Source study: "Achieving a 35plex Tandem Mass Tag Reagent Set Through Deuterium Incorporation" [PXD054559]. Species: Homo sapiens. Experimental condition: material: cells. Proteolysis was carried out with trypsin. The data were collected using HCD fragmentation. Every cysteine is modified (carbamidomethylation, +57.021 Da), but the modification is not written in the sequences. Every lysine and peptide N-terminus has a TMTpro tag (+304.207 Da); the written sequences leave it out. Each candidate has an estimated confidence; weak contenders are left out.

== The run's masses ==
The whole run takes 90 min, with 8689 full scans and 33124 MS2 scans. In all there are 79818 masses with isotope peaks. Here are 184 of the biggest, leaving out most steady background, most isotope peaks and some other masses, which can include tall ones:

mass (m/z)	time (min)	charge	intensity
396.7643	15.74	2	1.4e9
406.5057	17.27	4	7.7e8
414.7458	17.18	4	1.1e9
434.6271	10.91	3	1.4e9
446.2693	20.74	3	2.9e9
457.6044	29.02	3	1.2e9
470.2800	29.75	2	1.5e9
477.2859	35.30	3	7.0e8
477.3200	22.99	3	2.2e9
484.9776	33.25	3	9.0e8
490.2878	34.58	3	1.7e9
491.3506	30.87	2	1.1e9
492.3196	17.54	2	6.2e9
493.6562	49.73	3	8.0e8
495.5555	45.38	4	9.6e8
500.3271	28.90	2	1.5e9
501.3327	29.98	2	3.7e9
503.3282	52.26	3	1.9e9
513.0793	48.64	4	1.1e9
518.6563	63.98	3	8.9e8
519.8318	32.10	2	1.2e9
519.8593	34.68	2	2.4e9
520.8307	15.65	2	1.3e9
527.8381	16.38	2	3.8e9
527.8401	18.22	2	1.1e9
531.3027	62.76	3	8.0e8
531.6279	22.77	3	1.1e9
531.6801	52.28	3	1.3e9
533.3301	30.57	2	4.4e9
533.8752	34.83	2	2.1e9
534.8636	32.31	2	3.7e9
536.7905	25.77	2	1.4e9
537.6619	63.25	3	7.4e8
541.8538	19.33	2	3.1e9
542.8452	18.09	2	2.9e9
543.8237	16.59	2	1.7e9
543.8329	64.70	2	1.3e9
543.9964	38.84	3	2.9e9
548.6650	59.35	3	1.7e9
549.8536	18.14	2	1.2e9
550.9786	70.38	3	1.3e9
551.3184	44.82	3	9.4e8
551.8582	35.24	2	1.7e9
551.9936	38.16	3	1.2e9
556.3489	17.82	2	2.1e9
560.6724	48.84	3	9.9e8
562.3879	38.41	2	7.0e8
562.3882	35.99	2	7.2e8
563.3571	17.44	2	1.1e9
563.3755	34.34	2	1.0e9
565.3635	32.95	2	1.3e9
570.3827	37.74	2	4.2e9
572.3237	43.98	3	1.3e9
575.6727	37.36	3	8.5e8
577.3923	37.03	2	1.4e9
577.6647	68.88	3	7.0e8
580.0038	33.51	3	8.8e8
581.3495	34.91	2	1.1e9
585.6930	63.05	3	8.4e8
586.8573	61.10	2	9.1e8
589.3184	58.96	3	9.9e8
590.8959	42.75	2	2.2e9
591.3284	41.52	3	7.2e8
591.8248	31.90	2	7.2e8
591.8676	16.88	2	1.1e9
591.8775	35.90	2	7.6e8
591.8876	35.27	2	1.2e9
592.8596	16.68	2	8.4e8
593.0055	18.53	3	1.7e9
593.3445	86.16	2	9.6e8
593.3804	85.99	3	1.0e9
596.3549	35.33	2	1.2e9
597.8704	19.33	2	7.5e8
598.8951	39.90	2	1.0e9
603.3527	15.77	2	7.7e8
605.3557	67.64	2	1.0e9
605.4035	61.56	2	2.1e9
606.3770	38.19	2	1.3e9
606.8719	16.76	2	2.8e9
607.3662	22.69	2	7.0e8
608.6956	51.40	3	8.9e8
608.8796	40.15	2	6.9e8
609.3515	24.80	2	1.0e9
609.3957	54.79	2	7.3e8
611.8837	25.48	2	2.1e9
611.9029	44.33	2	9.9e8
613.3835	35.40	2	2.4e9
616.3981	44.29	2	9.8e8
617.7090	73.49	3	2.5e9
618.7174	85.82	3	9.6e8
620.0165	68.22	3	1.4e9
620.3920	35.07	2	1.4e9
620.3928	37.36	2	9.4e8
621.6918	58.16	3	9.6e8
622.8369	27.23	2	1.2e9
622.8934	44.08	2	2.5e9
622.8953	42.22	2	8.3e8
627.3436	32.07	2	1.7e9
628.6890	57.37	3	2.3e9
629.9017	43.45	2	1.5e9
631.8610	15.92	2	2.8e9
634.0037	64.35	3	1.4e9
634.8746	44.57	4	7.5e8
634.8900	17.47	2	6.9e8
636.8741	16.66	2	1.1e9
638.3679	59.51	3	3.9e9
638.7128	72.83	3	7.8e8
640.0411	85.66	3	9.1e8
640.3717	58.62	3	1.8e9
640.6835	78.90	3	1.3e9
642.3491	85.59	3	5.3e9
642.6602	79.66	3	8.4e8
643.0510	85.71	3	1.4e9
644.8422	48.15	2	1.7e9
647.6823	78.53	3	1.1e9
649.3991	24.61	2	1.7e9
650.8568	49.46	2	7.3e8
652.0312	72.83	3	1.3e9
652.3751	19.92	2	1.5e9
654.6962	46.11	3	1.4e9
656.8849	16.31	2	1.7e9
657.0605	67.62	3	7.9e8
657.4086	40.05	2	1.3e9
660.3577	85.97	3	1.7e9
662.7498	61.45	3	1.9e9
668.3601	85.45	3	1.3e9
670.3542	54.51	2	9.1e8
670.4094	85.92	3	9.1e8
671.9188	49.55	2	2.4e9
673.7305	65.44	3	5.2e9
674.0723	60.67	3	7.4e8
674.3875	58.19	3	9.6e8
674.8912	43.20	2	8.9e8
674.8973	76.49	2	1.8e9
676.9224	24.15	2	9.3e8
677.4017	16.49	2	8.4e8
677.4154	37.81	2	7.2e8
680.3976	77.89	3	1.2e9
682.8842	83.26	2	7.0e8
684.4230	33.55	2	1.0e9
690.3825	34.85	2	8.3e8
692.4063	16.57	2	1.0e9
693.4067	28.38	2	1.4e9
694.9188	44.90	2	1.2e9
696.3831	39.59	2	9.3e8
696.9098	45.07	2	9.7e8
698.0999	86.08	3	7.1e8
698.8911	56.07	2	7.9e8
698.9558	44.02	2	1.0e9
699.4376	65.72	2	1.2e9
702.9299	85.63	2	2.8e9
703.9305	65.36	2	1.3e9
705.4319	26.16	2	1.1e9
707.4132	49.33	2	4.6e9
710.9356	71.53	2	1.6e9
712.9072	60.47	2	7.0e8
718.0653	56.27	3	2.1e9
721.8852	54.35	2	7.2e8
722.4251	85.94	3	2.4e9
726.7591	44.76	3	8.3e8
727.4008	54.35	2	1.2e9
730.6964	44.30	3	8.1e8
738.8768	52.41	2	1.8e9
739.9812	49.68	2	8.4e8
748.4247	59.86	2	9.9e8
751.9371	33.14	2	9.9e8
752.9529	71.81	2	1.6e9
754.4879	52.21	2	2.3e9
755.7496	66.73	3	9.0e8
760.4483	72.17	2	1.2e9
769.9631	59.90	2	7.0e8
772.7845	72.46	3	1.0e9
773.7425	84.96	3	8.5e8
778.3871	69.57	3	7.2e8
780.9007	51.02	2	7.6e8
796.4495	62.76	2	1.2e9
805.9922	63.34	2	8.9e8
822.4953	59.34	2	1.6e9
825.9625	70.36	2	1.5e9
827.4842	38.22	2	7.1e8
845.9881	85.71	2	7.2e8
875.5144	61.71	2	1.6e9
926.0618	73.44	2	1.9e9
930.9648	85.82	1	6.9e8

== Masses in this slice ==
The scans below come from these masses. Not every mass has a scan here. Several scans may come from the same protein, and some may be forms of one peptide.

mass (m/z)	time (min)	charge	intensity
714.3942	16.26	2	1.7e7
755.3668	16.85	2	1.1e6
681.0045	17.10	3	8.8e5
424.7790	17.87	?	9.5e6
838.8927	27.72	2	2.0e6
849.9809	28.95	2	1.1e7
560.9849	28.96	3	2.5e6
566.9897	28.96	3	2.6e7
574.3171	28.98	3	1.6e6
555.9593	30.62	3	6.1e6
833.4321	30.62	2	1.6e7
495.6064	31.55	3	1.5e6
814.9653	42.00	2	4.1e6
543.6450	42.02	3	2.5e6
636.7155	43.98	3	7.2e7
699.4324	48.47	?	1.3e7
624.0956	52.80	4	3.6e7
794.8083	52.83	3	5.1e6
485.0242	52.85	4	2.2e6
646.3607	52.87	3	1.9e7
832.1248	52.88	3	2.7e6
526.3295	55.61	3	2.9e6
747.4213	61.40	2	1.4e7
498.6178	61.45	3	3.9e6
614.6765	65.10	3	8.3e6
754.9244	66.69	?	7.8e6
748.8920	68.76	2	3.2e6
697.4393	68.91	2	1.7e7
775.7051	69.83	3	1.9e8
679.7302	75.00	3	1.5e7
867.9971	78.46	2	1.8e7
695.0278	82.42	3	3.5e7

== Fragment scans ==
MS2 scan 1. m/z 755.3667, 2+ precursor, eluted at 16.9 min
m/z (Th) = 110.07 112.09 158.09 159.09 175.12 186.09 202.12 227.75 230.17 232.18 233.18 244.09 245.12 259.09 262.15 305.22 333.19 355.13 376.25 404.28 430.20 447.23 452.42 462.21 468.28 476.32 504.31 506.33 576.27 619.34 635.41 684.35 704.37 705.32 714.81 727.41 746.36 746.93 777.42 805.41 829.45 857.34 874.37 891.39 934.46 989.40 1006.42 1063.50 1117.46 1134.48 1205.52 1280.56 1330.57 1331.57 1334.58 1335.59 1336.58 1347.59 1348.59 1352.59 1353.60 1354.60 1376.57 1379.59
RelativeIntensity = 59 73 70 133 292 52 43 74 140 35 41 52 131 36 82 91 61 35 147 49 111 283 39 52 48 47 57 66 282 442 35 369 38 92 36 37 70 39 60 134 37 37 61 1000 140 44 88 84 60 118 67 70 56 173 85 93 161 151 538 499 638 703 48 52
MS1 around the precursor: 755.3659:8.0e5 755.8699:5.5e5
Plausible peptides:
1) AQDWEENASR, probability 99%
From: Midasin (MDN1, Q9NU22)
Peak labels: [(112.09, "immonium R-NH3"), (158.09, "y1-NH3"), (159.09, "immonium W"), (175.12, "y1"), (186.09, "internal NA"), (244.09, "internal QD"), (245.12, "y2-NH3"), (259.09, "internal EE"), (262.15, "y2"), (305.22, "whole tag"), (333.19, "y3"), (376.25, "b1"), (430.20, "y4-NH3"), (447.23, "y4"), (476.32, "a2"), (504.31, "b2"), (576.27, "y5"), (619.34, "b3"), (705.32, "y6"), (746.36, "parent-H2O(2+)"), (777.42, "a4"), (805.41, "b4"), (874.37, "y7-NH3"), (891.39, "y7"), (934.46, "b5"), (989.40, "y8-NH3"), (1006.42, "y8"), (1063.50, "b6"), (1117.46, "y9-NH3"), (1134.48, "y9")]

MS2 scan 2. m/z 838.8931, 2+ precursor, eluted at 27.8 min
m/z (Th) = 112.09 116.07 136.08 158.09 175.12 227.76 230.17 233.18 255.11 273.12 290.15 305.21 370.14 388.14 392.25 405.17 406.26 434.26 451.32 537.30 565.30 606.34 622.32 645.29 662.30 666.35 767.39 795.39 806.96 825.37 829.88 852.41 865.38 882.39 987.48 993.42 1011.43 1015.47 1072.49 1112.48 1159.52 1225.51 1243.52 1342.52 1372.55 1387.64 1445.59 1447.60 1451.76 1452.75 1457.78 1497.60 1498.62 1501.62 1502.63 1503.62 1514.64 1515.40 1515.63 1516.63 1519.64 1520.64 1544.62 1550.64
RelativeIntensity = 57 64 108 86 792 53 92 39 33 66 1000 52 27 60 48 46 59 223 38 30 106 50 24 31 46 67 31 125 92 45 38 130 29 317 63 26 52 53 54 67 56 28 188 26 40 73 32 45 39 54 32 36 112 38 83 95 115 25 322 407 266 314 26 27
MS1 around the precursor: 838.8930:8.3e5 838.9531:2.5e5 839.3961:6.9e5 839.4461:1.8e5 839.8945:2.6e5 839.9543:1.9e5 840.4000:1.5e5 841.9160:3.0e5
Plausible peptides:
1) EMTEGYGSLDDR, probability 99%
From: Protein timeless homolog (TIMELESS, Q9UNS1)
Peak labels: [(112.09, "immonium R-NH3"), (136.08, "immonium Y"), (158.09, "y1-NH3"), (175.12, "y1"), (273.12, "y2-NH3"), (290.15, "y2"), (305.21, "whole tag"), (388.14, "y3-NH3"), (405.17, "y3"), (406.26, "a1"), (434.26, "b1"), (537.30, "a2"), (565.30, "b2"), (645.29, "y6-NH3"), (662.30, "y6"), (666.35, "b3"), (767.39, "a4"), (795.39, "b4"), (825.37, "y7"), (829.88, "parent-H2O(2+)"), (852.41, "b5"), (865.38, "y8-NH3"), (882.39, "y8"), (987.48, "a6"), (993.42, "y9-H2O"), (1011.43, "y9"), (1015.47, "b6"), (1072.49, "b7"), (1112.48, "y10"), (1159.52, "b8"), (1225.51, "y11-H2O"), (1243.52, "y11"), (1387.64, "b10")]

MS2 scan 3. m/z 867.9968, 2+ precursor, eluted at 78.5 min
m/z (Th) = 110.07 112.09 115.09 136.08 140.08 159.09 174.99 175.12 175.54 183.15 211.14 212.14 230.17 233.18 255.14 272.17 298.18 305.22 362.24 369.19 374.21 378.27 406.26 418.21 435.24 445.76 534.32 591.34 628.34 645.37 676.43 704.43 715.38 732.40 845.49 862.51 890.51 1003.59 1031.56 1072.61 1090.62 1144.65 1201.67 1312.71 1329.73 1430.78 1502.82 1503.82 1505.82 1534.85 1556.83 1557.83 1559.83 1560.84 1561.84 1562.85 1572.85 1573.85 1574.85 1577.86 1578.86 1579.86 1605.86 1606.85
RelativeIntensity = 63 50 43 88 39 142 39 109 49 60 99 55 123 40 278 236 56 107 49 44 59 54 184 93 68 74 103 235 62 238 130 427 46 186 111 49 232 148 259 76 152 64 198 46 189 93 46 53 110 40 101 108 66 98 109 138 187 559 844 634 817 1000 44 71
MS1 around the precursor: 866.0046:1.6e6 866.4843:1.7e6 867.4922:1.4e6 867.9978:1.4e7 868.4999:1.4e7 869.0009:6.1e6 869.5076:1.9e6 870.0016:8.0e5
Plausible peptides:
1) TQGIWLSPLYPR, probability 99%
From: Tyrosyl-DNA phosphodiesterase 1 (TDP1, Q9NUW8)
Peak labels: [(112.09, "immonium R-NH3"), (136.08, "immonium Y"), (159.09, "immonium W"), (175.12, "y1"), (255.14, "y2-NH3"), (272.17, "y2"), (298.18, "internal LSP"), (305.22, "whole tag"), (374.21, "internal PLY"), (378.27, "a1"), (406.26, "b1"), (418.21, "y3-NH3"), (435.24, "y3"), (534.32, "b2"), (591.34, "b3"), (628.34, "y5-NH3"), (645.37, "y5"), (676.43, "a4"), (704.43, "b4"), (715.38, "y6-NH3"), (732.40, "y6"), (845.49, "y7"), (862.51, "a5"), (890.51, "b5"), (1003.59, "b6"), (1031.56, "y8"), (1072.61, "b7-H2O"), (1090.62, "b7"), (1144.65, "y9"), (1201.67, "y10"), (1312.71, "y11-NH3"), (1329.73, "y11")]

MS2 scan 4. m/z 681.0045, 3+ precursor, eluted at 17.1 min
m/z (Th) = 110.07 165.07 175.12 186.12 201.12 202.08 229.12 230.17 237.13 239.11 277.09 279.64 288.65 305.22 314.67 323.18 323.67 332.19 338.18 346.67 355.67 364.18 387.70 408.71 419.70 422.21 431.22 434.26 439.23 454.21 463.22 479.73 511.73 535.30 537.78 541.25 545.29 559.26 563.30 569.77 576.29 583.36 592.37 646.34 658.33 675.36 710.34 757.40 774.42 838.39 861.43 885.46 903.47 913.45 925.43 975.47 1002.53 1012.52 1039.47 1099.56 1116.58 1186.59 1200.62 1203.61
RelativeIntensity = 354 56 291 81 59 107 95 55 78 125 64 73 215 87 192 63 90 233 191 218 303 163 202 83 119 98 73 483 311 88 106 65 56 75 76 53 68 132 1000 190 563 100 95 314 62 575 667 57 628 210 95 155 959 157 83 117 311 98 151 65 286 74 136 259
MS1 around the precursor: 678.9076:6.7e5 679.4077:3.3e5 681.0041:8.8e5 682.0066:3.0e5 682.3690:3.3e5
Plausible peptides:
1) EEM(+15.99)QSNVEVVHTYR, probability 99%
From: Protein NDRG1 (NDRG1, Q92597)
Peak labels: [(110.07, "immonium H"), (175.12, "y1"), (201.12, "internal VE-CO"), (202.08, "internal SN"), (229.12, "internal VE"), (237.13, "internal VH"), (239.11, "internal HT"), (277.09, "internal EM(+15.99)"), (279.64, "y4-H2O(2+)"), (288.65, "y4(2+)"), (305.22, "whole tag"), (338.18, "y2"), (434.26, "b1"), (439.23, "y3"), (535.30, "a2"), (545.29, "b2-H2O"), (559.26, "y4-NH3"), (563.30, "b2"), (576.29, "y4"), (646.34, "b3-CH4SO"), (658.33, "y5-NH3"), (675.36, "y5"), (710.34, "b3"), (757.40, "y6-NH3"), (774.42, "y6"), (838.39, "b4"), (861.43, "b5-CH4SO"), (885.46, "y7-H2O"), (903.47, "y7"), (925.43, "b5"), (975.47, "b6-CH4SO"), (1002.53, "y8"), (1039.47, "b6"), (1099.56, "y9-NH3"), (1116.58, "y9"), (1186.59, "y10-NH3"), (1203.61, "y10")]

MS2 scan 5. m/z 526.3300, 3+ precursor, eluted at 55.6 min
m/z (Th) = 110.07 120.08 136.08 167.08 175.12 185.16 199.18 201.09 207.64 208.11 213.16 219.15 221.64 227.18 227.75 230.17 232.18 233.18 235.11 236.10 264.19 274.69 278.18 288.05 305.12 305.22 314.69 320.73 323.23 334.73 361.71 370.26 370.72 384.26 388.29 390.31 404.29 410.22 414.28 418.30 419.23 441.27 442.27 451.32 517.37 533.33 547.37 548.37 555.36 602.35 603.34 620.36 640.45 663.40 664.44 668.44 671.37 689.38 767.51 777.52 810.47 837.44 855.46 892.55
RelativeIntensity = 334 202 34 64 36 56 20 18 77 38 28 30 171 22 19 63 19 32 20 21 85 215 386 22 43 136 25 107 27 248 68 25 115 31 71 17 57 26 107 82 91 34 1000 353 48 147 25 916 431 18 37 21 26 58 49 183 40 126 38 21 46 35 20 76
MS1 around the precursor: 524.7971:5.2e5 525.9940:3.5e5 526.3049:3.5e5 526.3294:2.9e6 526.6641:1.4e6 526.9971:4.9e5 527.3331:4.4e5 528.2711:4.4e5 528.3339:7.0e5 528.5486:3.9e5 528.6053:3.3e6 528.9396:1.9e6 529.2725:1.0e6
Plausible peptides:
1) HILVFDPK, probability 99%
From: Kinesin-like protein KIF18A (KIF18A, Q8NI77)
Peak labels: [(110.07, "immonium H"), (120.08, "immonium F"), (185.16, "internal LV-CO"), (199.18, "internal IL-CO"), (213.16, "internal LV"), (221.64, "b1(2+)"), (227.18, "internal IL"), (274.69, "y2(2+)"), (278.18, "b2(2+)"), (305.22, "whole tag"), (334.73, "b3(2+)"), (384.26, "b4(2+)"), (414.28, "a1"), (442.27, "b1"), (451.32, "y1"), (548.37, "y2"), (555.36, "b2"), (640.45, "a3"), (663.40, "y3"), (668.44, "b3"), (767.51, "b4"), (810.47, "y4")]

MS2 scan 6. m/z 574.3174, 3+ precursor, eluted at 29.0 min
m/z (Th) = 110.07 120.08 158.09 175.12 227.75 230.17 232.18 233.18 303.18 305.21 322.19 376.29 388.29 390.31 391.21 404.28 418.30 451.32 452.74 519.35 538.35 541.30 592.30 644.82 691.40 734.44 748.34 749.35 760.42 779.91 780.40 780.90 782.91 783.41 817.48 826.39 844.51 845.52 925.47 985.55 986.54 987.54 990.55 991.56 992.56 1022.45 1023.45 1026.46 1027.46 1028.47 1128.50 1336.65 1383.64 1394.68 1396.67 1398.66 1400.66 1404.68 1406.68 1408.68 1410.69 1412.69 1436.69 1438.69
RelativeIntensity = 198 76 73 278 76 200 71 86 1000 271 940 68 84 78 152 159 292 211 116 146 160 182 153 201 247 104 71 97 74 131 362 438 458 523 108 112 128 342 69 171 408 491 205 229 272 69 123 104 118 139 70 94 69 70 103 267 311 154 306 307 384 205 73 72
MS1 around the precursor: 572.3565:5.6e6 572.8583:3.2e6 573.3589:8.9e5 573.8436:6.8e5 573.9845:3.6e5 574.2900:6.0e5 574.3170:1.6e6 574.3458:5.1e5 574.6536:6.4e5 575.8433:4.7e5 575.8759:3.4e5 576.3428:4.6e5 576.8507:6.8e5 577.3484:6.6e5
Plausible peptides:
1) VQLGDQTDSK, carrying a sodium ion in place of a proton (+21.982 Da) at an undetermined site, probability 40%
From: Midasin (MDN1, Q9NU22), if the peptide is right
Peak labels: [(305.21, "whole tag"), (376.29, "a1"), (404.28, "b1"), (451.32, "y1"), (452.74, "y5(2+)"), (538.35, "y2"), (817.48, "b5")]

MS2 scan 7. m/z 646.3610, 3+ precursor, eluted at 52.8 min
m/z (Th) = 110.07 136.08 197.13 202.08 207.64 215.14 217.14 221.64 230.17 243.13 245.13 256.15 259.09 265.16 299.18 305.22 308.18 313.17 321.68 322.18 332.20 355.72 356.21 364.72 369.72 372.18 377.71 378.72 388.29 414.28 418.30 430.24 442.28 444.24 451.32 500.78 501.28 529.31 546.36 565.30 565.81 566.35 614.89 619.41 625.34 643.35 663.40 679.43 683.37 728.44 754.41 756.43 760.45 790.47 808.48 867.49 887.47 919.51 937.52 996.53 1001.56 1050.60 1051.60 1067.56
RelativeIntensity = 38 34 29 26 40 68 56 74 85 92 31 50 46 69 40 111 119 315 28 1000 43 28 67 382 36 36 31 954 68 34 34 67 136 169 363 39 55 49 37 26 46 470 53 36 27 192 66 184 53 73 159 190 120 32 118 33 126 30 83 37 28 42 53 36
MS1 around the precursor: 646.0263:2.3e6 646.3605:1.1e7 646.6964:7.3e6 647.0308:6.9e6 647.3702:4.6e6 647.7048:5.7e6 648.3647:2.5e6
Plausible peptides:
1) HSNLMLEELDK, probability 99%
From: Band 4.1-like protein 2 (EPB41L2, O43491)
Peak labels: [(110.07, "immonium H"), (202.08, "internal SN"), (215.14, "internal LE-CO"), (217.14, "internal LM-CO"), (221.64, "b1(2+)"), (243.13, "internal LE"), (245.13, "internal LM"), (256.15, "b2-H2O(2+)"), (259.09, "internal EE"), (265.16, "b2(2+)"), (305.22, "whole tag"), (313.17, "b3-H2O(2+)"), (322.18, "b3(2+)"), (369.72, "b4-H2O(2+)"), (372.18, "internal LEE"), (378.72, "b4(2+)"), (414.28, "a1"), (442.28, "b1"), (444.24, "b5(2+)"), (451.32, "y1"), (500.78, "b6(2+)"), (529.31, "b2"), (565.30, "b7(2+)"), (566.35, "y2"), (625.34, "b3-H2O"), (643.35, "b3"), (679.43, "y3"), (728.44, "a4"), (756.43, "b4"), (790.47, "y4-H2O"), (808.48, "y4"), (887.47, "b5"), (919.51, "y5-H2O"), (937.52, "y5"), (1050.60, "y6"), (1051.60, "y6 M+1")]

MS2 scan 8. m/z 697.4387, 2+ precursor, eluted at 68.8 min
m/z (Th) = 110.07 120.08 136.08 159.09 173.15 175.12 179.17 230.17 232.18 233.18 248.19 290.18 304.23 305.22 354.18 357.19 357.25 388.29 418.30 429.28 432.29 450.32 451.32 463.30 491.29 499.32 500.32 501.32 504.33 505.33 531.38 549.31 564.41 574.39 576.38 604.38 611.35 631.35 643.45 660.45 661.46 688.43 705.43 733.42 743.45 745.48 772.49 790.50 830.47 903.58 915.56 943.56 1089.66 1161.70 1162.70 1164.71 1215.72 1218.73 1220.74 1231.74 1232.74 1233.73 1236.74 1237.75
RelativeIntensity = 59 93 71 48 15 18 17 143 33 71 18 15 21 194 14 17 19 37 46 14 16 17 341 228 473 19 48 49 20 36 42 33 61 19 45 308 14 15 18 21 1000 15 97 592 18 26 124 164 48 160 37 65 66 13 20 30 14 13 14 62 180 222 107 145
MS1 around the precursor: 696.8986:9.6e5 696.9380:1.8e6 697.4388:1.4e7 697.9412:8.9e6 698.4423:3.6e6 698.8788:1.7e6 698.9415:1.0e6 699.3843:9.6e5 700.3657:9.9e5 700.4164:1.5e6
Plausible peptides:
1) LMPSPLK, probability 30%
From: Kinesin-like protein KIF18A (KIF18A, Q8NI77), if the peptide is right
Peak labels: [(305.22, "whole tag"), (418.30, "b1"), (451.32, "y1"), (564.41, "y2"), (643.45, "y3-H2O"), (661.46, "y3"), (688.43, "parent-H2O(2+)"), (705.43, "a4"), (733.42, "b4"), (830.47, "b5"), (943.56, "b6")]

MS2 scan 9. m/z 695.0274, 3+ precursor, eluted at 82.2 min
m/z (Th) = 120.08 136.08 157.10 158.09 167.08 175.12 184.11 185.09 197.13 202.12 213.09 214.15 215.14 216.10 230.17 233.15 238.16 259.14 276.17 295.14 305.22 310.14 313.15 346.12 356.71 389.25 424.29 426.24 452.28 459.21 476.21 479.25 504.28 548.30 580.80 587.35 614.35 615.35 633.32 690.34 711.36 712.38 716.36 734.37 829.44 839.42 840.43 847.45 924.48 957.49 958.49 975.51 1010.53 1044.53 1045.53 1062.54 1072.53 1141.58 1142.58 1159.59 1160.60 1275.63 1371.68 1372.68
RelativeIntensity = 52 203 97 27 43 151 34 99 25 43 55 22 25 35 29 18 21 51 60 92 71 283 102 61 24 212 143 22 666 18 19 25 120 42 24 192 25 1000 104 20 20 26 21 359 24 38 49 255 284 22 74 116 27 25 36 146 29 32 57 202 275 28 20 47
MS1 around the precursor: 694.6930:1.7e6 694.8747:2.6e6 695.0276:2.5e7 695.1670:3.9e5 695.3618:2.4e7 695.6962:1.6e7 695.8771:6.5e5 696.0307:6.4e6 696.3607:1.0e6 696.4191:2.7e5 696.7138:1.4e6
Plausible peptides:
1) FYPPDPSQLTEDITR, probability 99%
From: Band 4.1-like protein 2 (EPB41L2, O43491)
Peak labels: [(120.08, "immonium F"), (136.08, "immonium Y"), (157.10, "internal PS-CO"), (158.09, "y1-NH3"), (167.08, "internal PS-H2O"), (175.12, "y1"), (185.09, "internal PS"), (197.13, "internal LT-H2O"), (213.09, "internal PD"), (215.14, "internal LT"), (216.10, "internal SQ"), (259.14, "y2-NH3"), (276.17, "y2"), (295.14, "internal PSQ-H2O"), (305.22, "whole tag"), (310.14, "internal PPD"), (313.15, "internal PSQ"), (346.12, "internal TED"), (389.25, "y3"), (424.29, "a1"), (426.24, "internal PSQL"), (452.28, "b1"), (459.21, "internal LTED"), (479.25, "y8-H2O(2+)"), (504.28, "y4"), (587.35, "a2"), (615.35, "b2"), (633.32, "y5"), (716.36, "y6-H2O"), (734.37, "y6"), (829.44, "y7-H2O"), (847.45, "y7"), (924.48, "b5"), (957.49, "y8-H2O"), (958.49, "y8-NH3"), (975.51, "y8"), (1044.53, "y9-H2O"), (1062.54, "y9"), (1141.58, "y10-H2O"), (1159.59, "y10"), (1160.60, "y10 M+1"), (1371.68, "y12")]

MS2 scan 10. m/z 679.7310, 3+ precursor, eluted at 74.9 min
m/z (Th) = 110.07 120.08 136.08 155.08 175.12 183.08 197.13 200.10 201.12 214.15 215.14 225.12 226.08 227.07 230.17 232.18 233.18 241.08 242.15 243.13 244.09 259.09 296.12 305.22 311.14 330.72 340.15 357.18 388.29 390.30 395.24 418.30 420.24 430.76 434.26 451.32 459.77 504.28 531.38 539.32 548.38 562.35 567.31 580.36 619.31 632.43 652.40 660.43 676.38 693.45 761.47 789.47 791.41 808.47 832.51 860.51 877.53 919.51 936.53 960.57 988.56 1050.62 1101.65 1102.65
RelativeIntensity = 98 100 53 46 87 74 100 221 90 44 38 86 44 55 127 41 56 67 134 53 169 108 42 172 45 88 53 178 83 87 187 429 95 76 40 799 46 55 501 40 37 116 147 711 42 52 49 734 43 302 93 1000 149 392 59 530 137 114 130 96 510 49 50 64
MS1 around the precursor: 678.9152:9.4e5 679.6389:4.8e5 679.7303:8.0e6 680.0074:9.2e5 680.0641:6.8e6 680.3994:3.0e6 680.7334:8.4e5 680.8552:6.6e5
Plausible peptides:
1) LLEEAQLQDLEK, probability 99%
From: Midasin (MDN1, Q9NU22)
Peak labels: [(200.10, "internal AQ"), (214.15, "internal QL-CO"), (215.14, "internal LE-CO"), (225.12, "internal LE-H2O"), (241.08, "internal EE-H2O"), (242.15, "internal QL"), (243.13, "internal LE"), (244.09, "internal QD"), (259.09, "internal EE"), (305.22, "whole tag"), (357.18, "internal LQD"), (390.30, "a1"), (418.30, "b1"), (451.32, "y1"), (459.77, "y5-H2O(2+)"), (531.38, "b2"), (562.35, "y2-H2O"), (580.36, "y2"), (632.43, "a3"), (660.43, "b3"), (693.45, "y3"), (761.47, "a4"), (789.47, "b4"), (808.47, "y4"), (832.51, "a5"), (860.51, "b5"), (919.51, "y5-NH3"), (936.53, "y5"), (960.57, "a6"), (988.56, "b6"), (1101.65, "b7"), (1102.65, "b7 M+1")]

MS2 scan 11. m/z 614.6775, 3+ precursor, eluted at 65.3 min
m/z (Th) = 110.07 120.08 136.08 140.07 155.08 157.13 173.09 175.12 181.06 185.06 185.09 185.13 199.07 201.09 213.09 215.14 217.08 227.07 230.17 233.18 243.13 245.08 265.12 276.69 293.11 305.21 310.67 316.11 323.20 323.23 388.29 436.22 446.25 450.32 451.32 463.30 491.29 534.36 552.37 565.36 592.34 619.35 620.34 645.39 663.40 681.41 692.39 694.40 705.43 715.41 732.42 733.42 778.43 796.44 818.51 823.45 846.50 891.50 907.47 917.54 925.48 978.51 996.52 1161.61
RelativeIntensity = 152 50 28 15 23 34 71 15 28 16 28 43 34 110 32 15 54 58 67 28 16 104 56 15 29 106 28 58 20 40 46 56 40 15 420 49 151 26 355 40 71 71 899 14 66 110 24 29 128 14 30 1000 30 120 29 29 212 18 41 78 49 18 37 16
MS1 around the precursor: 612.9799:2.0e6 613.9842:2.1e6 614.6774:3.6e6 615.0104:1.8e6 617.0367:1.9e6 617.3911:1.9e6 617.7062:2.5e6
Plausible peptides:
1) WEIIAEDETK, probability 99%
From: Transcription initiation factor TFIID subunit 7 (TAF7, Q15545)
Peak labels: [(157.13, "internal IA-CO"), (173.09, "internal AE-CO"), (185.13, "internal IA"), (201.09, "internal AE"), (215.14, "internal EI-CO"), (217.08, "internal ED-CO"), (227.07, "internal ED-H2O"), (243.13, "internal EI"), (245.08, "internal ED"), (276.69, "y2(2+)"), (305.21, "whole tag"), (316.11, "internal AED"), (451.32, "y1"), (463.30, "a1"), (491.29, "b1"), (534.36, "y2-H2O"), (552.37, "y2"), (592.34, "a2"), (620.34, "b2"), (663.40, "y3-H2O"), (681.41, "y3"), (705.43, "a3"), (715.41, "b3-H2O"), (733.42, "b3"), (778.43, "y4-H2O"), (796.44, "y4"), (818.51, "a4"), (846.50, "b4"), (907.47, "y5-H2O"), (917.54, "b5"), (925.48, "y5"), (978.51, "y6-H2O"), (996.52, "y6"), (1161.61, "b7")]

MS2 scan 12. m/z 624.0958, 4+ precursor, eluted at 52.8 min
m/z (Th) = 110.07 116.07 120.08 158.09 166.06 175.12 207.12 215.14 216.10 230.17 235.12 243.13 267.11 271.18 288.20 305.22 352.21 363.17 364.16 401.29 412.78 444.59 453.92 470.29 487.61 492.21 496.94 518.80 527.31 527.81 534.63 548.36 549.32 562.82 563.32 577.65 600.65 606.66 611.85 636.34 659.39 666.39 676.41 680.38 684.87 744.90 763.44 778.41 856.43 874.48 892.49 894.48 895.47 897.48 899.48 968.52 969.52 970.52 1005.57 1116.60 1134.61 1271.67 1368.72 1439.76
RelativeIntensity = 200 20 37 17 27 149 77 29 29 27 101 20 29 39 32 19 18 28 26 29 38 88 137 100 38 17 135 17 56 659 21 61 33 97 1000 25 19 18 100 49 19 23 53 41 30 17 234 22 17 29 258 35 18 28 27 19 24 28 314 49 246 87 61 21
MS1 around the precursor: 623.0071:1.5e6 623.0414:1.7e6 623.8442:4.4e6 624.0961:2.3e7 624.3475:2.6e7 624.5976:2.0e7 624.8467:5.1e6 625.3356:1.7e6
Plausible peptides:
1) SKDDAPHELESQFILR, probability 99%
From: Transcription initiation factor TFIID subunit 7 (TAF7, Q15545)
Peak labels: [(110.07, "immonium H"), (120.08, "immonium F"), (158.09, "y1-NH3"), (175.12, "y1"), (207.12, "internal PH-CO"), (215.14, "internal EL-CO"), (216.10, "internal SQ"), (235.12, "internal PH"), (243.13, "internal EL"), (267.11, "internal HE"), (271.18, "y2-NH3"), (288.20, "y2"), (305.22, "whole tag"), (363.17, "internal SQF"), (364.16, "internal PHE"), (401.29, "y3"), (412.78, "b2(2+)"), (453.92, "b7(3+)"), (470.29, "b3(2+)"), (492.21, "internal ESQF"), (496.94, "b8(3+)"), (518.80, "b4-H2O(2+)"), (527.81, "b4(2+)"), (534.63, "b9(3+)"), (548.36, "y4"), (563.32, "b5(2+)"), (577.65, "b10(3+)"), (606.66, "b11(3+)"), (611.85, "b6(2+)"), (636.34, "y10(2+)"), (659.39, "y5-NH3"), (676.41, "y5"), (680.38, "b7(2+)"), (684.87, "y11(2+)"), (744.90, "b8(2+)"), (763.44, "y6"), (874.48, "y7-H2O"), (892.49, "y7"), (1005.57, "y8"), (1116.60, "y9-H2O"), (1134.61, "y9"), (1271.67, "y10"), (1368.72, "y11"), (1439.76, "y12")]

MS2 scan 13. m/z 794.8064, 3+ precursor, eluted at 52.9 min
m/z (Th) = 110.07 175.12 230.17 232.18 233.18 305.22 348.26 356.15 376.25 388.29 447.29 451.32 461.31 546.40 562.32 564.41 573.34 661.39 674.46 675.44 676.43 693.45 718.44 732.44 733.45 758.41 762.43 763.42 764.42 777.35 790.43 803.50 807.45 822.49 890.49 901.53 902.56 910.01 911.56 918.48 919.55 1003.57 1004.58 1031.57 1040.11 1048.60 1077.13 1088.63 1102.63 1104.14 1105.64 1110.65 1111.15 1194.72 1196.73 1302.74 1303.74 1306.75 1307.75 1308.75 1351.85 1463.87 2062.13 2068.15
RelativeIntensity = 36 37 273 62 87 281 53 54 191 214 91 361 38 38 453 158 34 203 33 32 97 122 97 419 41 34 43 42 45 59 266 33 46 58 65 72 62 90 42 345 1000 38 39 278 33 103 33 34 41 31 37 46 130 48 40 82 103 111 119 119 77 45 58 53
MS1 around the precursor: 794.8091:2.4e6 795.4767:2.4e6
Plausible peptides:
1) AADVEQLKPEEIK, probability 99%
From: Midasin (MDN1, Q9NU22)
Peak labels: [(305.22, "whole tag"), (348.26, "a1"), (356.15, "internal PEE"), (376.25, "b1"), (447.29, "b2"), (451.32, "y1"), (546.40, "y2-H2O"), (562.32, "b3"), (564.41, "y2"), (661.39, "b4"), (674.46, "internal QLK"), (675.44, "y3-H2O"), (676.43, "y6(2+)"), (693.45, "y3"), (732.44, "b8(2+)"), (790.43, "b5"), (803.50, "internal EQLK"), (822.49, "y4"), (890.49, "a6"), (901.53, "y5-H2O"), (910.01, "b11(2+)"), (918.48, "b6"), (919.55, "y5"), (1003.57, "a7"), (1004.58, "a7 M+1"), (1031.57, "b7"), (1351.85, "y6"), (1463.87, "b8")]

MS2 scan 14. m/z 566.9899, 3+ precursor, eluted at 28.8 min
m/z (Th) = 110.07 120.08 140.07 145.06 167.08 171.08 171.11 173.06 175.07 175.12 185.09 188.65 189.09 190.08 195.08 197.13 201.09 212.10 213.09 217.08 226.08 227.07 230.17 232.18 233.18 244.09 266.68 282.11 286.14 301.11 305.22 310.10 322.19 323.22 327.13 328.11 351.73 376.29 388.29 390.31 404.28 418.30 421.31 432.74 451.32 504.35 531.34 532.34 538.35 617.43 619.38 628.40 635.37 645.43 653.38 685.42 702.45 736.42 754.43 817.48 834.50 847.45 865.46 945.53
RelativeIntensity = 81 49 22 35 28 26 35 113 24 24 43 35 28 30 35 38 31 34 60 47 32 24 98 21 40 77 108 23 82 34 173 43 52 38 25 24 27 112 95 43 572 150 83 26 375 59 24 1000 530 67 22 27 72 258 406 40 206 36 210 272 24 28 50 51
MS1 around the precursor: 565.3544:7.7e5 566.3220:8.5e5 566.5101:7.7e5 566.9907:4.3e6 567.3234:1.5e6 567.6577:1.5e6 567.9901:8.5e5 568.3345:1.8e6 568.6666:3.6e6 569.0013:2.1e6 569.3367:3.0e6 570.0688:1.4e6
Plausible peptides:
1) VQLGDQTDSK, probability 99%
From: Midasin (MDN1, Q9NU22)
Peak labels: [(145.06, "internal GD-CO"), (171.11, "internal LG"), (173.06, "internal GD"), (189.09, "internal TD-CO"), (217.08, "internal TD"), (244.09, "internal DQ"), (286.14, "internal LGD"), (301.11, "internal GDQ"), (305.22, "whole tag"), (376.29, "a1"), (404.28, "b1"), (432.74, "y5-H2O(2+)"), (451.32, "y1"), (504.35, "a2"), (532.34, "b2"), (538.35, "y2"), (617.43, "a3"), (628.40, "b3-NH3"), (635.37, "y3-H2O"), (645.43, "b3"), (653.38, "y3"), (685.42, "b4-NH3"), (702.45, "b4"), (736.42, "y4-H2O"), (754.43, "y4"), (817.48, "b5"), (865.46, "y5-NH3"), (945.53, "b6")]

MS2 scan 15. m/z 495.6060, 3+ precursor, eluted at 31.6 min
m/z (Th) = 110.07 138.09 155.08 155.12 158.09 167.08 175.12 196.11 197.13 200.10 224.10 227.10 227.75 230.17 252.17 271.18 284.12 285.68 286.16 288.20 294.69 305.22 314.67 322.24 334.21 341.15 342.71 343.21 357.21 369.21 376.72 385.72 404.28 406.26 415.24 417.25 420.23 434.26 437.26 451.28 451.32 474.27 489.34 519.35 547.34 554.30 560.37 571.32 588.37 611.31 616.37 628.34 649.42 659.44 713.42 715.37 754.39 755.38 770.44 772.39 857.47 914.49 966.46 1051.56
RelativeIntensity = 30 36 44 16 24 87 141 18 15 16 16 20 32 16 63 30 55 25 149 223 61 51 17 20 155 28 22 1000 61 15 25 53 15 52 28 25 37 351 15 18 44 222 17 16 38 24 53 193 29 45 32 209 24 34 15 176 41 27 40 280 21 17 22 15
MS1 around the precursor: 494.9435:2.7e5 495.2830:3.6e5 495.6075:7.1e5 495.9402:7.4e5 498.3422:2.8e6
Plausible peptides:
1) EIS(-18.01)PGSGPGEIR, probability 85%
From: Band 4.1-like protein 2 (EPB41L2, O43491)
Peak labels: [(155.08, "internal PG"), (158.09, "y1-NH3"), (167.08, "internal S(-18.01)P"), (175.12, "y1"), (224.10, "internal S(-18.01)PG"), (271.18, "y2-NH3"), (284.12, "internal PGE"), (286.16, "y5(2+)"), (288.20, "y2"), (305.22, "whole tag"), (314.67, "y6(2+)"), (341.15, "internal GPGE"), (406.26, "a1"), (417.25, "y3"), (434.26, "b1"), (474.27, "y4"), (519.35, "a2"), (547.34, "b2"), (554.30, "y5-NH3"), (571.32, "y5"), (588.37, "a3"), (611.31, "y6-NH3"), (616.37, "b3"), (628.34, "y6"), (713.42, "b4"), (715.37, "y7"), (754.39, "y8-H2O"), (755.38, "y8-NH3"), (770.44, "b5"), (772.39, "y8"), (857.47, "b6"), (914.49, "b7"), (1051.56, "y11")]

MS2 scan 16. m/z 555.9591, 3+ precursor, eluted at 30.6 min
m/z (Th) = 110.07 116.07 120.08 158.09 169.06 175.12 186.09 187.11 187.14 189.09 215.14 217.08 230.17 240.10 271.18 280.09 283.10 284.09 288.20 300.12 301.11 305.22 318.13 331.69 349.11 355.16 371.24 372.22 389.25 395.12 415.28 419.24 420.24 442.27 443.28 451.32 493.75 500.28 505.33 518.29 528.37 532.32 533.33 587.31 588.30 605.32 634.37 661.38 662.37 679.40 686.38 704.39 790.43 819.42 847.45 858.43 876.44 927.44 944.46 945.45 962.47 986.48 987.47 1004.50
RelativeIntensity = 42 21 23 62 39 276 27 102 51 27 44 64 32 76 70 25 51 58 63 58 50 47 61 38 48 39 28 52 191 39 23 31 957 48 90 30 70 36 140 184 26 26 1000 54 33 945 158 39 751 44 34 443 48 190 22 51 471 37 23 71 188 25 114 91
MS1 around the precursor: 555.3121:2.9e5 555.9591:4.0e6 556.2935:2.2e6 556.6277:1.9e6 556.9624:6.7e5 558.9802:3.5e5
Plausible peptides:
1) DLEQGDVSETIR, probability 99%
From: DNA ligase 3 (LIG3, P49916)
Peak labels: [(158.09, "y1-NH3"), (175.12, "y1"), (186.09, "internal QG"), (187.11, "internal VS"), (187.14, "internal TI-CO"), (189.09, "internal SE-CO"), (215.14, "internal TI"), (217.08, "internal SE"), (271.18, "y2-NH3"), (288.20, "y2"), (300.12, "internal SET-H2O"), (301.11, "internal QGD"), (305.22, "whole tag"), (318.13, "internal SET"), (371.24, "y3-H2O"), (372.22, "y3-NH3"), (389.25, "y3"), (420.24, "b1"), (493.75, "y9-H2O(2+)"), (500.28, "y4-H2O"), (505.33, "a2"), (518.29, "y4"), (533.33, "b2"), (587.31, "y5-H2O"), (588.30, "y5-NH3"), (605.32, "y5"), (634.37, "a3"), (662.37, "b3"), (686.38, "y6-H2O"), (704.39, "y6"), (790.43, "b4"), (819.42, "y7"), (847.45, "b5"), (858.43, "y8-H2O"), (876.44, "y8"), (944.46, "b6-H2O"), (945.45, "b6-NH3"), (962.47, "b6"), (986.48, "y9-H2O"), (987.47, "y9-NH3"), (1004.50, "y9")]

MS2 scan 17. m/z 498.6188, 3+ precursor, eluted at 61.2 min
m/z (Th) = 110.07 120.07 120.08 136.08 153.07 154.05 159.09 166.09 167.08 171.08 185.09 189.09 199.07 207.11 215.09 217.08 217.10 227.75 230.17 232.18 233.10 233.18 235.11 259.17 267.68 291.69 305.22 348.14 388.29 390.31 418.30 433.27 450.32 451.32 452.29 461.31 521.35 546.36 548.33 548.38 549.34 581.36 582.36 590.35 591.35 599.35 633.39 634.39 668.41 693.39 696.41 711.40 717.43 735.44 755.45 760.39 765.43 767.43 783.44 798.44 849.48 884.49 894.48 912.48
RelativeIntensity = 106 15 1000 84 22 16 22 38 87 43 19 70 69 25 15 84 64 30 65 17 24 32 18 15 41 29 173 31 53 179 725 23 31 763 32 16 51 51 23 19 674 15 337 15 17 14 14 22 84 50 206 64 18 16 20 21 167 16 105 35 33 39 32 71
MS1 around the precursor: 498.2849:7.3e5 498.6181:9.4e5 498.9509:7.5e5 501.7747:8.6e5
Plausible peptides:
1) IMFSEMK, probability 99%
From: DNA ligase 3 (LIG3, P49916)
Peak labels: [(120.08, "immonium F"), (189.09, "internal SE-CO"), (199.07, "internal SE-H2O"), (207.11, "internal FS-CO"), (217.08, "internal SE"), (217.10, "internal FS-H2O"), (235.11, "internal FS"), (291.69, "y2(2+)"), (305.22, "whole tag"), (390.31, "a1"), (418.30, "b1"), (451.32, "y1"), (521.35, "a2"), (549.34, "b2"), (582.36, "y2"), (668.41, "a3"), (693.39, "y3-H2O"), (696.41, "b3"), (711.40, "y3"), (755.45, "a4"), (765.43, "b4-H2O"), (783.44, "b4"), (798.44, "y4"), (884.49, "a5"), (894.48, "b5-H2O"), (912.48, "b5")]

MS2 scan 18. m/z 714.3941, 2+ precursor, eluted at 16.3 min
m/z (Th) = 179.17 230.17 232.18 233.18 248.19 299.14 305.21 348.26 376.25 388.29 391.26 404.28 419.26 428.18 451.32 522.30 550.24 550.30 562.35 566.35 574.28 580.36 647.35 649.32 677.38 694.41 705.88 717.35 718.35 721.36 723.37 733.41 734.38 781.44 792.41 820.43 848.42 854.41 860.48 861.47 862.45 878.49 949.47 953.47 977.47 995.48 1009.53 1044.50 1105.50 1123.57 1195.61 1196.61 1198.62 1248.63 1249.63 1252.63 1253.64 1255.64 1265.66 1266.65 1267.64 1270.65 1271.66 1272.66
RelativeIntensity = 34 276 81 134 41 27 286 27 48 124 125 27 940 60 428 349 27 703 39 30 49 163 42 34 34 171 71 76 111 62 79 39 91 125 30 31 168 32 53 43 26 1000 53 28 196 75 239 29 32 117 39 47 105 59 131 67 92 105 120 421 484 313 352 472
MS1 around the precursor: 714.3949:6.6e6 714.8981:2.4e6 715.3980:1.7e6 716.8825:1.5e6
Plausible peptides:
1) NMPSNEK, probability 99%
From: Protein ERGIC-53 (LMAN1, P49257)
Peak labels: [(299.14, "internal PSN"), (305.21, "whole tag"), (391.26, "a1"), (419.26, "b1"), (428.18, "internal PSNE"), (451.32, "y1"), (522.30, "a2"), (550.30, "b2"), (562.35, "y2-H2O"), (580.36, "y2"), (647.35, "b3"), (677.38, "y3-NH3"), (694.41, "y3"), (705.88, "parent-NH3(2+)"), (717.35, "b4-NH3"), (734.38, "b4"), (781.44, "y4"), (820.43, "a5"), (848.42, "b5"), (860.48, "y5-H2O"), (861.47, "y5-NH3"), (878.49, "y5"), (949.47, "a6"), (977.47, "b6"), (1009.53, "y6")]

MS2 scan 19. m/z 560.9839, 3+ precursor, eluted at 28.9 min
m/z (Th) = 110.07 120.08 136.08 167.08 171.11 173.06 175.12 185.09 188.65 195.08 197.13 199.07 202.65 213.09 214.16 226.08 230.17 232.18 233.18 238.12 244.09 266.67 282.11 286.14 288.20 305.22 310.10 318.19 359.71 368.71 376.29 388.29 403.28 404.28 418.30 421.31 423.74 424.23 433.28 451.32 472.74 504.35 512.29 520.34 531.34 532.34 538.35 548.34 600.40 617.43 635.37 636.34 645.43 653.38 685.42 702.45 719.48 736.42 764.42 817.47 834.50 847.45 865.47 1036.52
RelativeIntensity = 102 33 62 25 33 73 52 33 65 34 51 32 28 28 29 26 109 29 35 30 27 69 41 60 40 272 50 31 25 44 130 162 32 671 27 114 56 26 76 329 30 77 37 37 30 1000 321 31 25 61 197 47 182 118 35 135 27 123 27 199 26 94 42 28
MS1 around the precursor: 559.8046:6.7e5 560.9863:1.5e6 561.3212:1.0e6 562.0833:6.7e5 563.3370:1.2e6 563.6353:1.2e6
Plausible peptides: no confident match

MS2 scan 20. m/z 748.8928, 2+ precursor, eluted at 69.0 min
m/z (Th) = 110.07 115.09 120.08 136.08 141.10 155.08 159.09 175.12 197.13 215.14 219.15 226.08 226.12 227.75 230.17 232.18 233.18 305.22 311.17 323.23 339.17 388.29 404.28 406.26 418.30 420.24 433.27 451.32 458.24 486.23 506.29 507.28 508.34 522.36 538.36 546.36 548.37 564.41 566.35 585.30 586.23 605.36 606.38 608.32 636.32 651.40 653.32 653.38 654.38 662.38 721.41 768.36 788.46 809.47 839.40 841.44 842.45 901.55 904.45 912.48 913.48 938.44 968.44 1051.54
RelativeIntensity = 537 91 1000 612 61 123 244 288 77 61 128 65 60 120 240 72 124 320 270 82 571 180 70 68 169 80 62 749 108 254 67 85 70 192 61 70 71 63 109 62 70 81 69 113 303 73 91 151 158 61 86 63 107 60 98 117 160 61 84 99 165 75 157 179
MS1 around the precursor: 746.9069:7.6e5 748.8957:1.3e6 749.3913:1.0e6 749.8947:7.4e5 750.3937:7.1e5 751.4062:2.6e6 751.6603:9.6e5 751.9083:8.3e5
Plausible peptides: unassigned

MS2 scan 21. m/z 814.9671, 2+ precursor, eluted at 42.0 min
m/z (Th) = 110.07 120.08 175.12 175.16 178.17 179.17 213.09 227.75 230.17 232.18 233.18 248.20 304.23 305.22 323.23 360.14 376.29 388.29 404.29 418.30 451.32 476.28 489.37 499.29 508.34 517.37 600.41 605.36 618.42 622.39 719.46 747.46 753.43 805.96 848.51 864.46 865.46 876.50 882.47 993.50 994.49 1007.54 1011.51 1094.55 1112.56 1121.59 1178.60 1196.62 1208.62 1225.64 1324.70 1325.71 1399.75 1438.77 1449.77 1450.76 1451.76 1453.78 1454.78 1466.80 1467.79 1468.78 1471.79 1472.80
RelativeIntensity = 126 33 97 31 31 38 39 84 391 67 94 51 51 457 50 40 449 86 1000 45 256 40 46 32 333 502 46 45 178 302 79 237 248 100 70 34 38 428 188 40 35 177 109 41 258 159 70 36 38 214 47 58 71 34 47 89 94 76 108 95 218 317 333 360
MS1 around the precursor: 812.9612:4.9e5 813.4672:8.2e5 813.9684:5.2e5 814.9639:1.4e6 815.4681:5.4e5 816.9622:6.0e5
Plausible peptides:
1) VITEEMNGK, probability 99%
From: Band 4.1-like protein 2 (EPB41L2, O43491)
Peak labels: [(305.22, "whole tag"), (360.14, "internal TEE"), (376.29, "a1"), (404.29, "b1"), (451.32, "y1"), (489.37, "a2"), (508.34, "y2"), (517.37, "b2"), (600.41, "b3-H2O"), (605.36, "y3-NH3"), (618.42, "b3"), (622.39, "y3"), (747.46, "b4"), (753.43, "y4"), (805.96, "parent-H2O(2+)"), (848.51, "a5"), (864.46, "y5-H2O"), (876.50, "b5"), (882.47, "y5"), (993.50, "y6-H2O"), (994.49, "y6-NH3"), (1007.54, "b6"), (1011.51, "y6"), (1094.55, "y7-H2O"), (1112.56, "y7"), (1121.59, "b7"), (1208.62, "y8-NH3"), (1225.64, "y8")]

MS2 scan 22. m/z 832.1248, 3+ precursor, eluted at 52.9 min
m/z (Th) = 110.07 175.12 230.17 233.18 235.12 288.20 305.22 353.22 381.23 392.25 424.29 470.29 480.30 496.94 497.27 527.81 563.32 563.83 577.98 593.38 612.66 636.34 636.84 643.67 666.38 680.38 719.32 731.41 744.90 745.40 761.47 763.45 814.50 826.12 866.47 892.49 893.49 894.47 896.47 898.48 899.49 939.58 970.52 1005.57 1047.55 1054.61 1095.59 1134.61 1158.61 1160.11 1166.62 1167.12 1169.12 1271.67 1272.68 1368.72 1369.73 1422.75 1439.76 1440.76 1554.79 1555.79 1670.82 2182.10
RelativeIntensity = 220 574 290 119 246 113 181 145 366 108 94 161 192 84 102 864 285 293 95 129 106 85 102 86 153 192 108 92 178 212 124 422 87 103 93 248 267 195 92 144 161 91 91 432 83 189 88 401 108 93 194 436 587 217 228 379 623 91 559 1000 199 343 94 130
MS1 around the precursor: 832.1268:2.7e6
Plausible peptides:
1) SKDDAPHELESQFILR isolated at M+1, probability 99%
From: Transcription initiation factor TFIID subunit 7 (TAF7, Q15545)
Peak labels: [(110.07, "immonium H"), (175.12, "y1"), (235.12, "internal PH"), (288.20, "y2"), (305.22, "whole tag"), (392.25, "b1"), (470.29, "b3(2+)"), (527.81, "b4(2+)"), (563.32, "b5(2+)"), (563.83, "b5(2+) M+1"), (636.34, "y10(2+)"), (636.84, "y10(2+) M+1"), (680.38, "b7(2+)"), (744.90, "b8(2+)"), (745.40, "b8(2+) M+1"), (763.45, "y6"), (826.12, "parent-NH3(3+)"), (892.49, "y7"), (893.49, "y7 M+1"), (939.58, "b3"), (1005.57, "y8"), (1054.61, "b4"), (1134.61, "y9"), (1271.67, "y10"), (1272.68, "y10 M+1"), (1368.72, "y11"), (1369.73, "y11 M+1"), (1422.75, "y12-NH3"), (1439.76, "y12"), (1440.76, "y12 M+1"), (1554.79, "y13"), (1555.79, "y13 M+1")]

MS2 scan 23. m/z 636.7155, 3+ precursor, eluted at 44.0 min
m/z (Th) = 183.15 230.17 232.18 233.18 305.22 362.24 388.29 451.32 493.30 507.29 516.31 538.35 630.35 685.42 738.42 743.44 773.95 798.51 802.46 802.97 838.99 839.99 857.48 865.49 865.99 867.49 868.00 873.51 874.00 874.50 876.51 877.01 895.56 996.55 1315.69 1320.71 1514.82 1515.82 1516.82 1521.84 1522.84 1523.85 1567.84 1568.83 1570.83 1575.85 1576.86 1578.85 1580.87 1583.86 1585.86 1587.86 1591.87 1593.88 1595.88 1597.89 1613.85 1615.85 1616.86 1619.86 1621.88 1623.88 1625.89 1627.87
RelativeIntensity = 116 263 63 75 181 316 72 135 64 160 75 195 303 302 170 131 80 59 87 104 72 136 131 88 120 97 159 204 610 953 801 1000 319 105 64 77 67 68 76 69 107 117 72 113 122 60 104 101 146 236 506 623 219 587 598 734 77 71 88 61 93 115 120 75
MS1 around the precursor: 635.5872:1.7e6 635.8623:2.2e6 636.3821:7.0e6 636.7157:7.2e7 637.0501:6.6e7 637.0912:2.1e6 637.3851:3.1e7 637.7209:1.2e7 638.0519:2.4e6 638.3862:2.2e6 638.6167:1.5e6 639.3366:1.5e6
Plausible peptides:
1) GPGNLNRPIFSK, probability 99%
From: Midasin (MDN1, Q9NU22)
Peak labels: [(305.22, "whole tag"), (362.24, "b1"), (451.32, "y1"), (507.29, "b7(2+)"), (516.31, "b3"), (538.35, "y2"), (630.35, "b4"), (685.42, "y3"), (743.44, "b5"), (773.95, "y11(2+)"), (798.51, "y4"), (857.48, "b6"), (895.56, "y5"), (996.55, "b7-NH3")]

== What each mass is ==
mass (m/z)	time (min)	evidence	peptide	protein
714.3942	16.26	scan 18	NMPSNEK	LMAN1
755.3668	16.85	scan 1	AQDWEENASR	MDN1
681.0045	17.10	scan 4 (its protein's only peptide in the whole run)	EEM(+15.99)QSNVEVVHTYR	NDRG1 (rests on one peptide)
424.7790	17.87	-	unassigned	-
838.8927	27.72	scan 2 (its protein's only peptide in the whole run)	EMTEGYGSLDDR	TIMELESS (rests on one peptide)
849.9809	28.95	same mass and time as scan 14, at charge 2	VQLGDQTDSK	MDN1
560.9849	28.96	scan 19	unassigned	-
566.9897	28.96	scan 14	VQLGDQTDSK	MDN1
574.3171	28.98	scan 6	VQLGDQTDSK with a sodium ion in place of a proton (+21.982 Da) (unlocalised) (only a guess)	MDN1, if the peptide is right
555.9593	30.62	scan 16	DLEQGDVSETIR	LIG3
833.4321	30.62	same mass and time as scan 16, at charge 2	DLEQGDVSETIR	LIG3
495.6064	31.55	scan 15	EIS(-18.01)PGSGPGEIR	EPB41L2
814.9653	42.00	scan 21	VITEEMNGK	EPB41L2
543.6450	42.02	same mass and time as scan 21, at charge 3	VITEEMNGK	EPB41L2
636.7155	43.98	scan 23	GPGNLNRPIFSK	MDN1
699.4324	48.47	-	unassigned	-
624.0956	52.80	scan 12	SKDDAPHELESQFILR	TAF7
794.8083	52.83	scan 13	AADVEQLKPEEIK	MDN1
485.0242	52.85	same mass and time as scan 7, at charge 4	HSNLMLEELDK	EPB41L2
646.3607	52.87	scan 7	HSNLMLEELDK	EPB41L2
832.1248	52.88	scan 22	SKDDAPHELESQFILR isolated at M+1	TAF7
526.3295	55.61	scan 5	HILVFDPK	KIF18A
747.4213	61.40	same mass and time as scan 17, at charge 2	IMFSEMK	LIG3
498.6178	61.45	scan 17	IMFSEMK	LIG3
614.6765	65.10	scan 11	WEIIAEDETK	TAF7
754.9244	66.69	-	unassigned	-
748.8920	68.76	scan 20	unassigned	-
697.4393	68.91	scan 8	LMPSPLK (only a guess)	KIF18A, if the peptide is right
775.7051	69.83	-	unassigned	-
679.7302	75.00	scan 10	LLEEAQLQDLEK	MDN1
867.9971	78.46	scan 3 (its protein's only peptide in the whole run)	TQGIWLSPLYPR	TDP1 (rests on one peptide)
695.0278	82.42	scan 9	FYPPDPSQLTEDITR	EPB41L2

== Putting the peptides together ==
- Scans 1, 10, 13, 14 and 23: 5 peptides of Midasin (MDN1, Q9NU22). These scans cover residues 222-233, 357-366, 3057-3068, 3784-3793 and 5201-5213 of its 5596 residues. Scan 6 may belong here too.
- Scans 7, 9, 15 and 21: 4 peptides of Band 4.1-like protein 2 (EPB41L2, O43491). These scans cover residues 296-310, 626-636 and 704-724 of its 1005 residues.
- Scans 11, 12 and 22: 2 peptides of Transcription initiation factor TFIID subunit 7 (TAF7, Q15545). These scans cover residues 4-19 and 181-190 of its 349 residues.
- Scans 16 and 17: 2 peptides of DNA ligase 3 (LIG3, P49916). These scans cover residues 344-355 and 628-634 of its 1009 residues.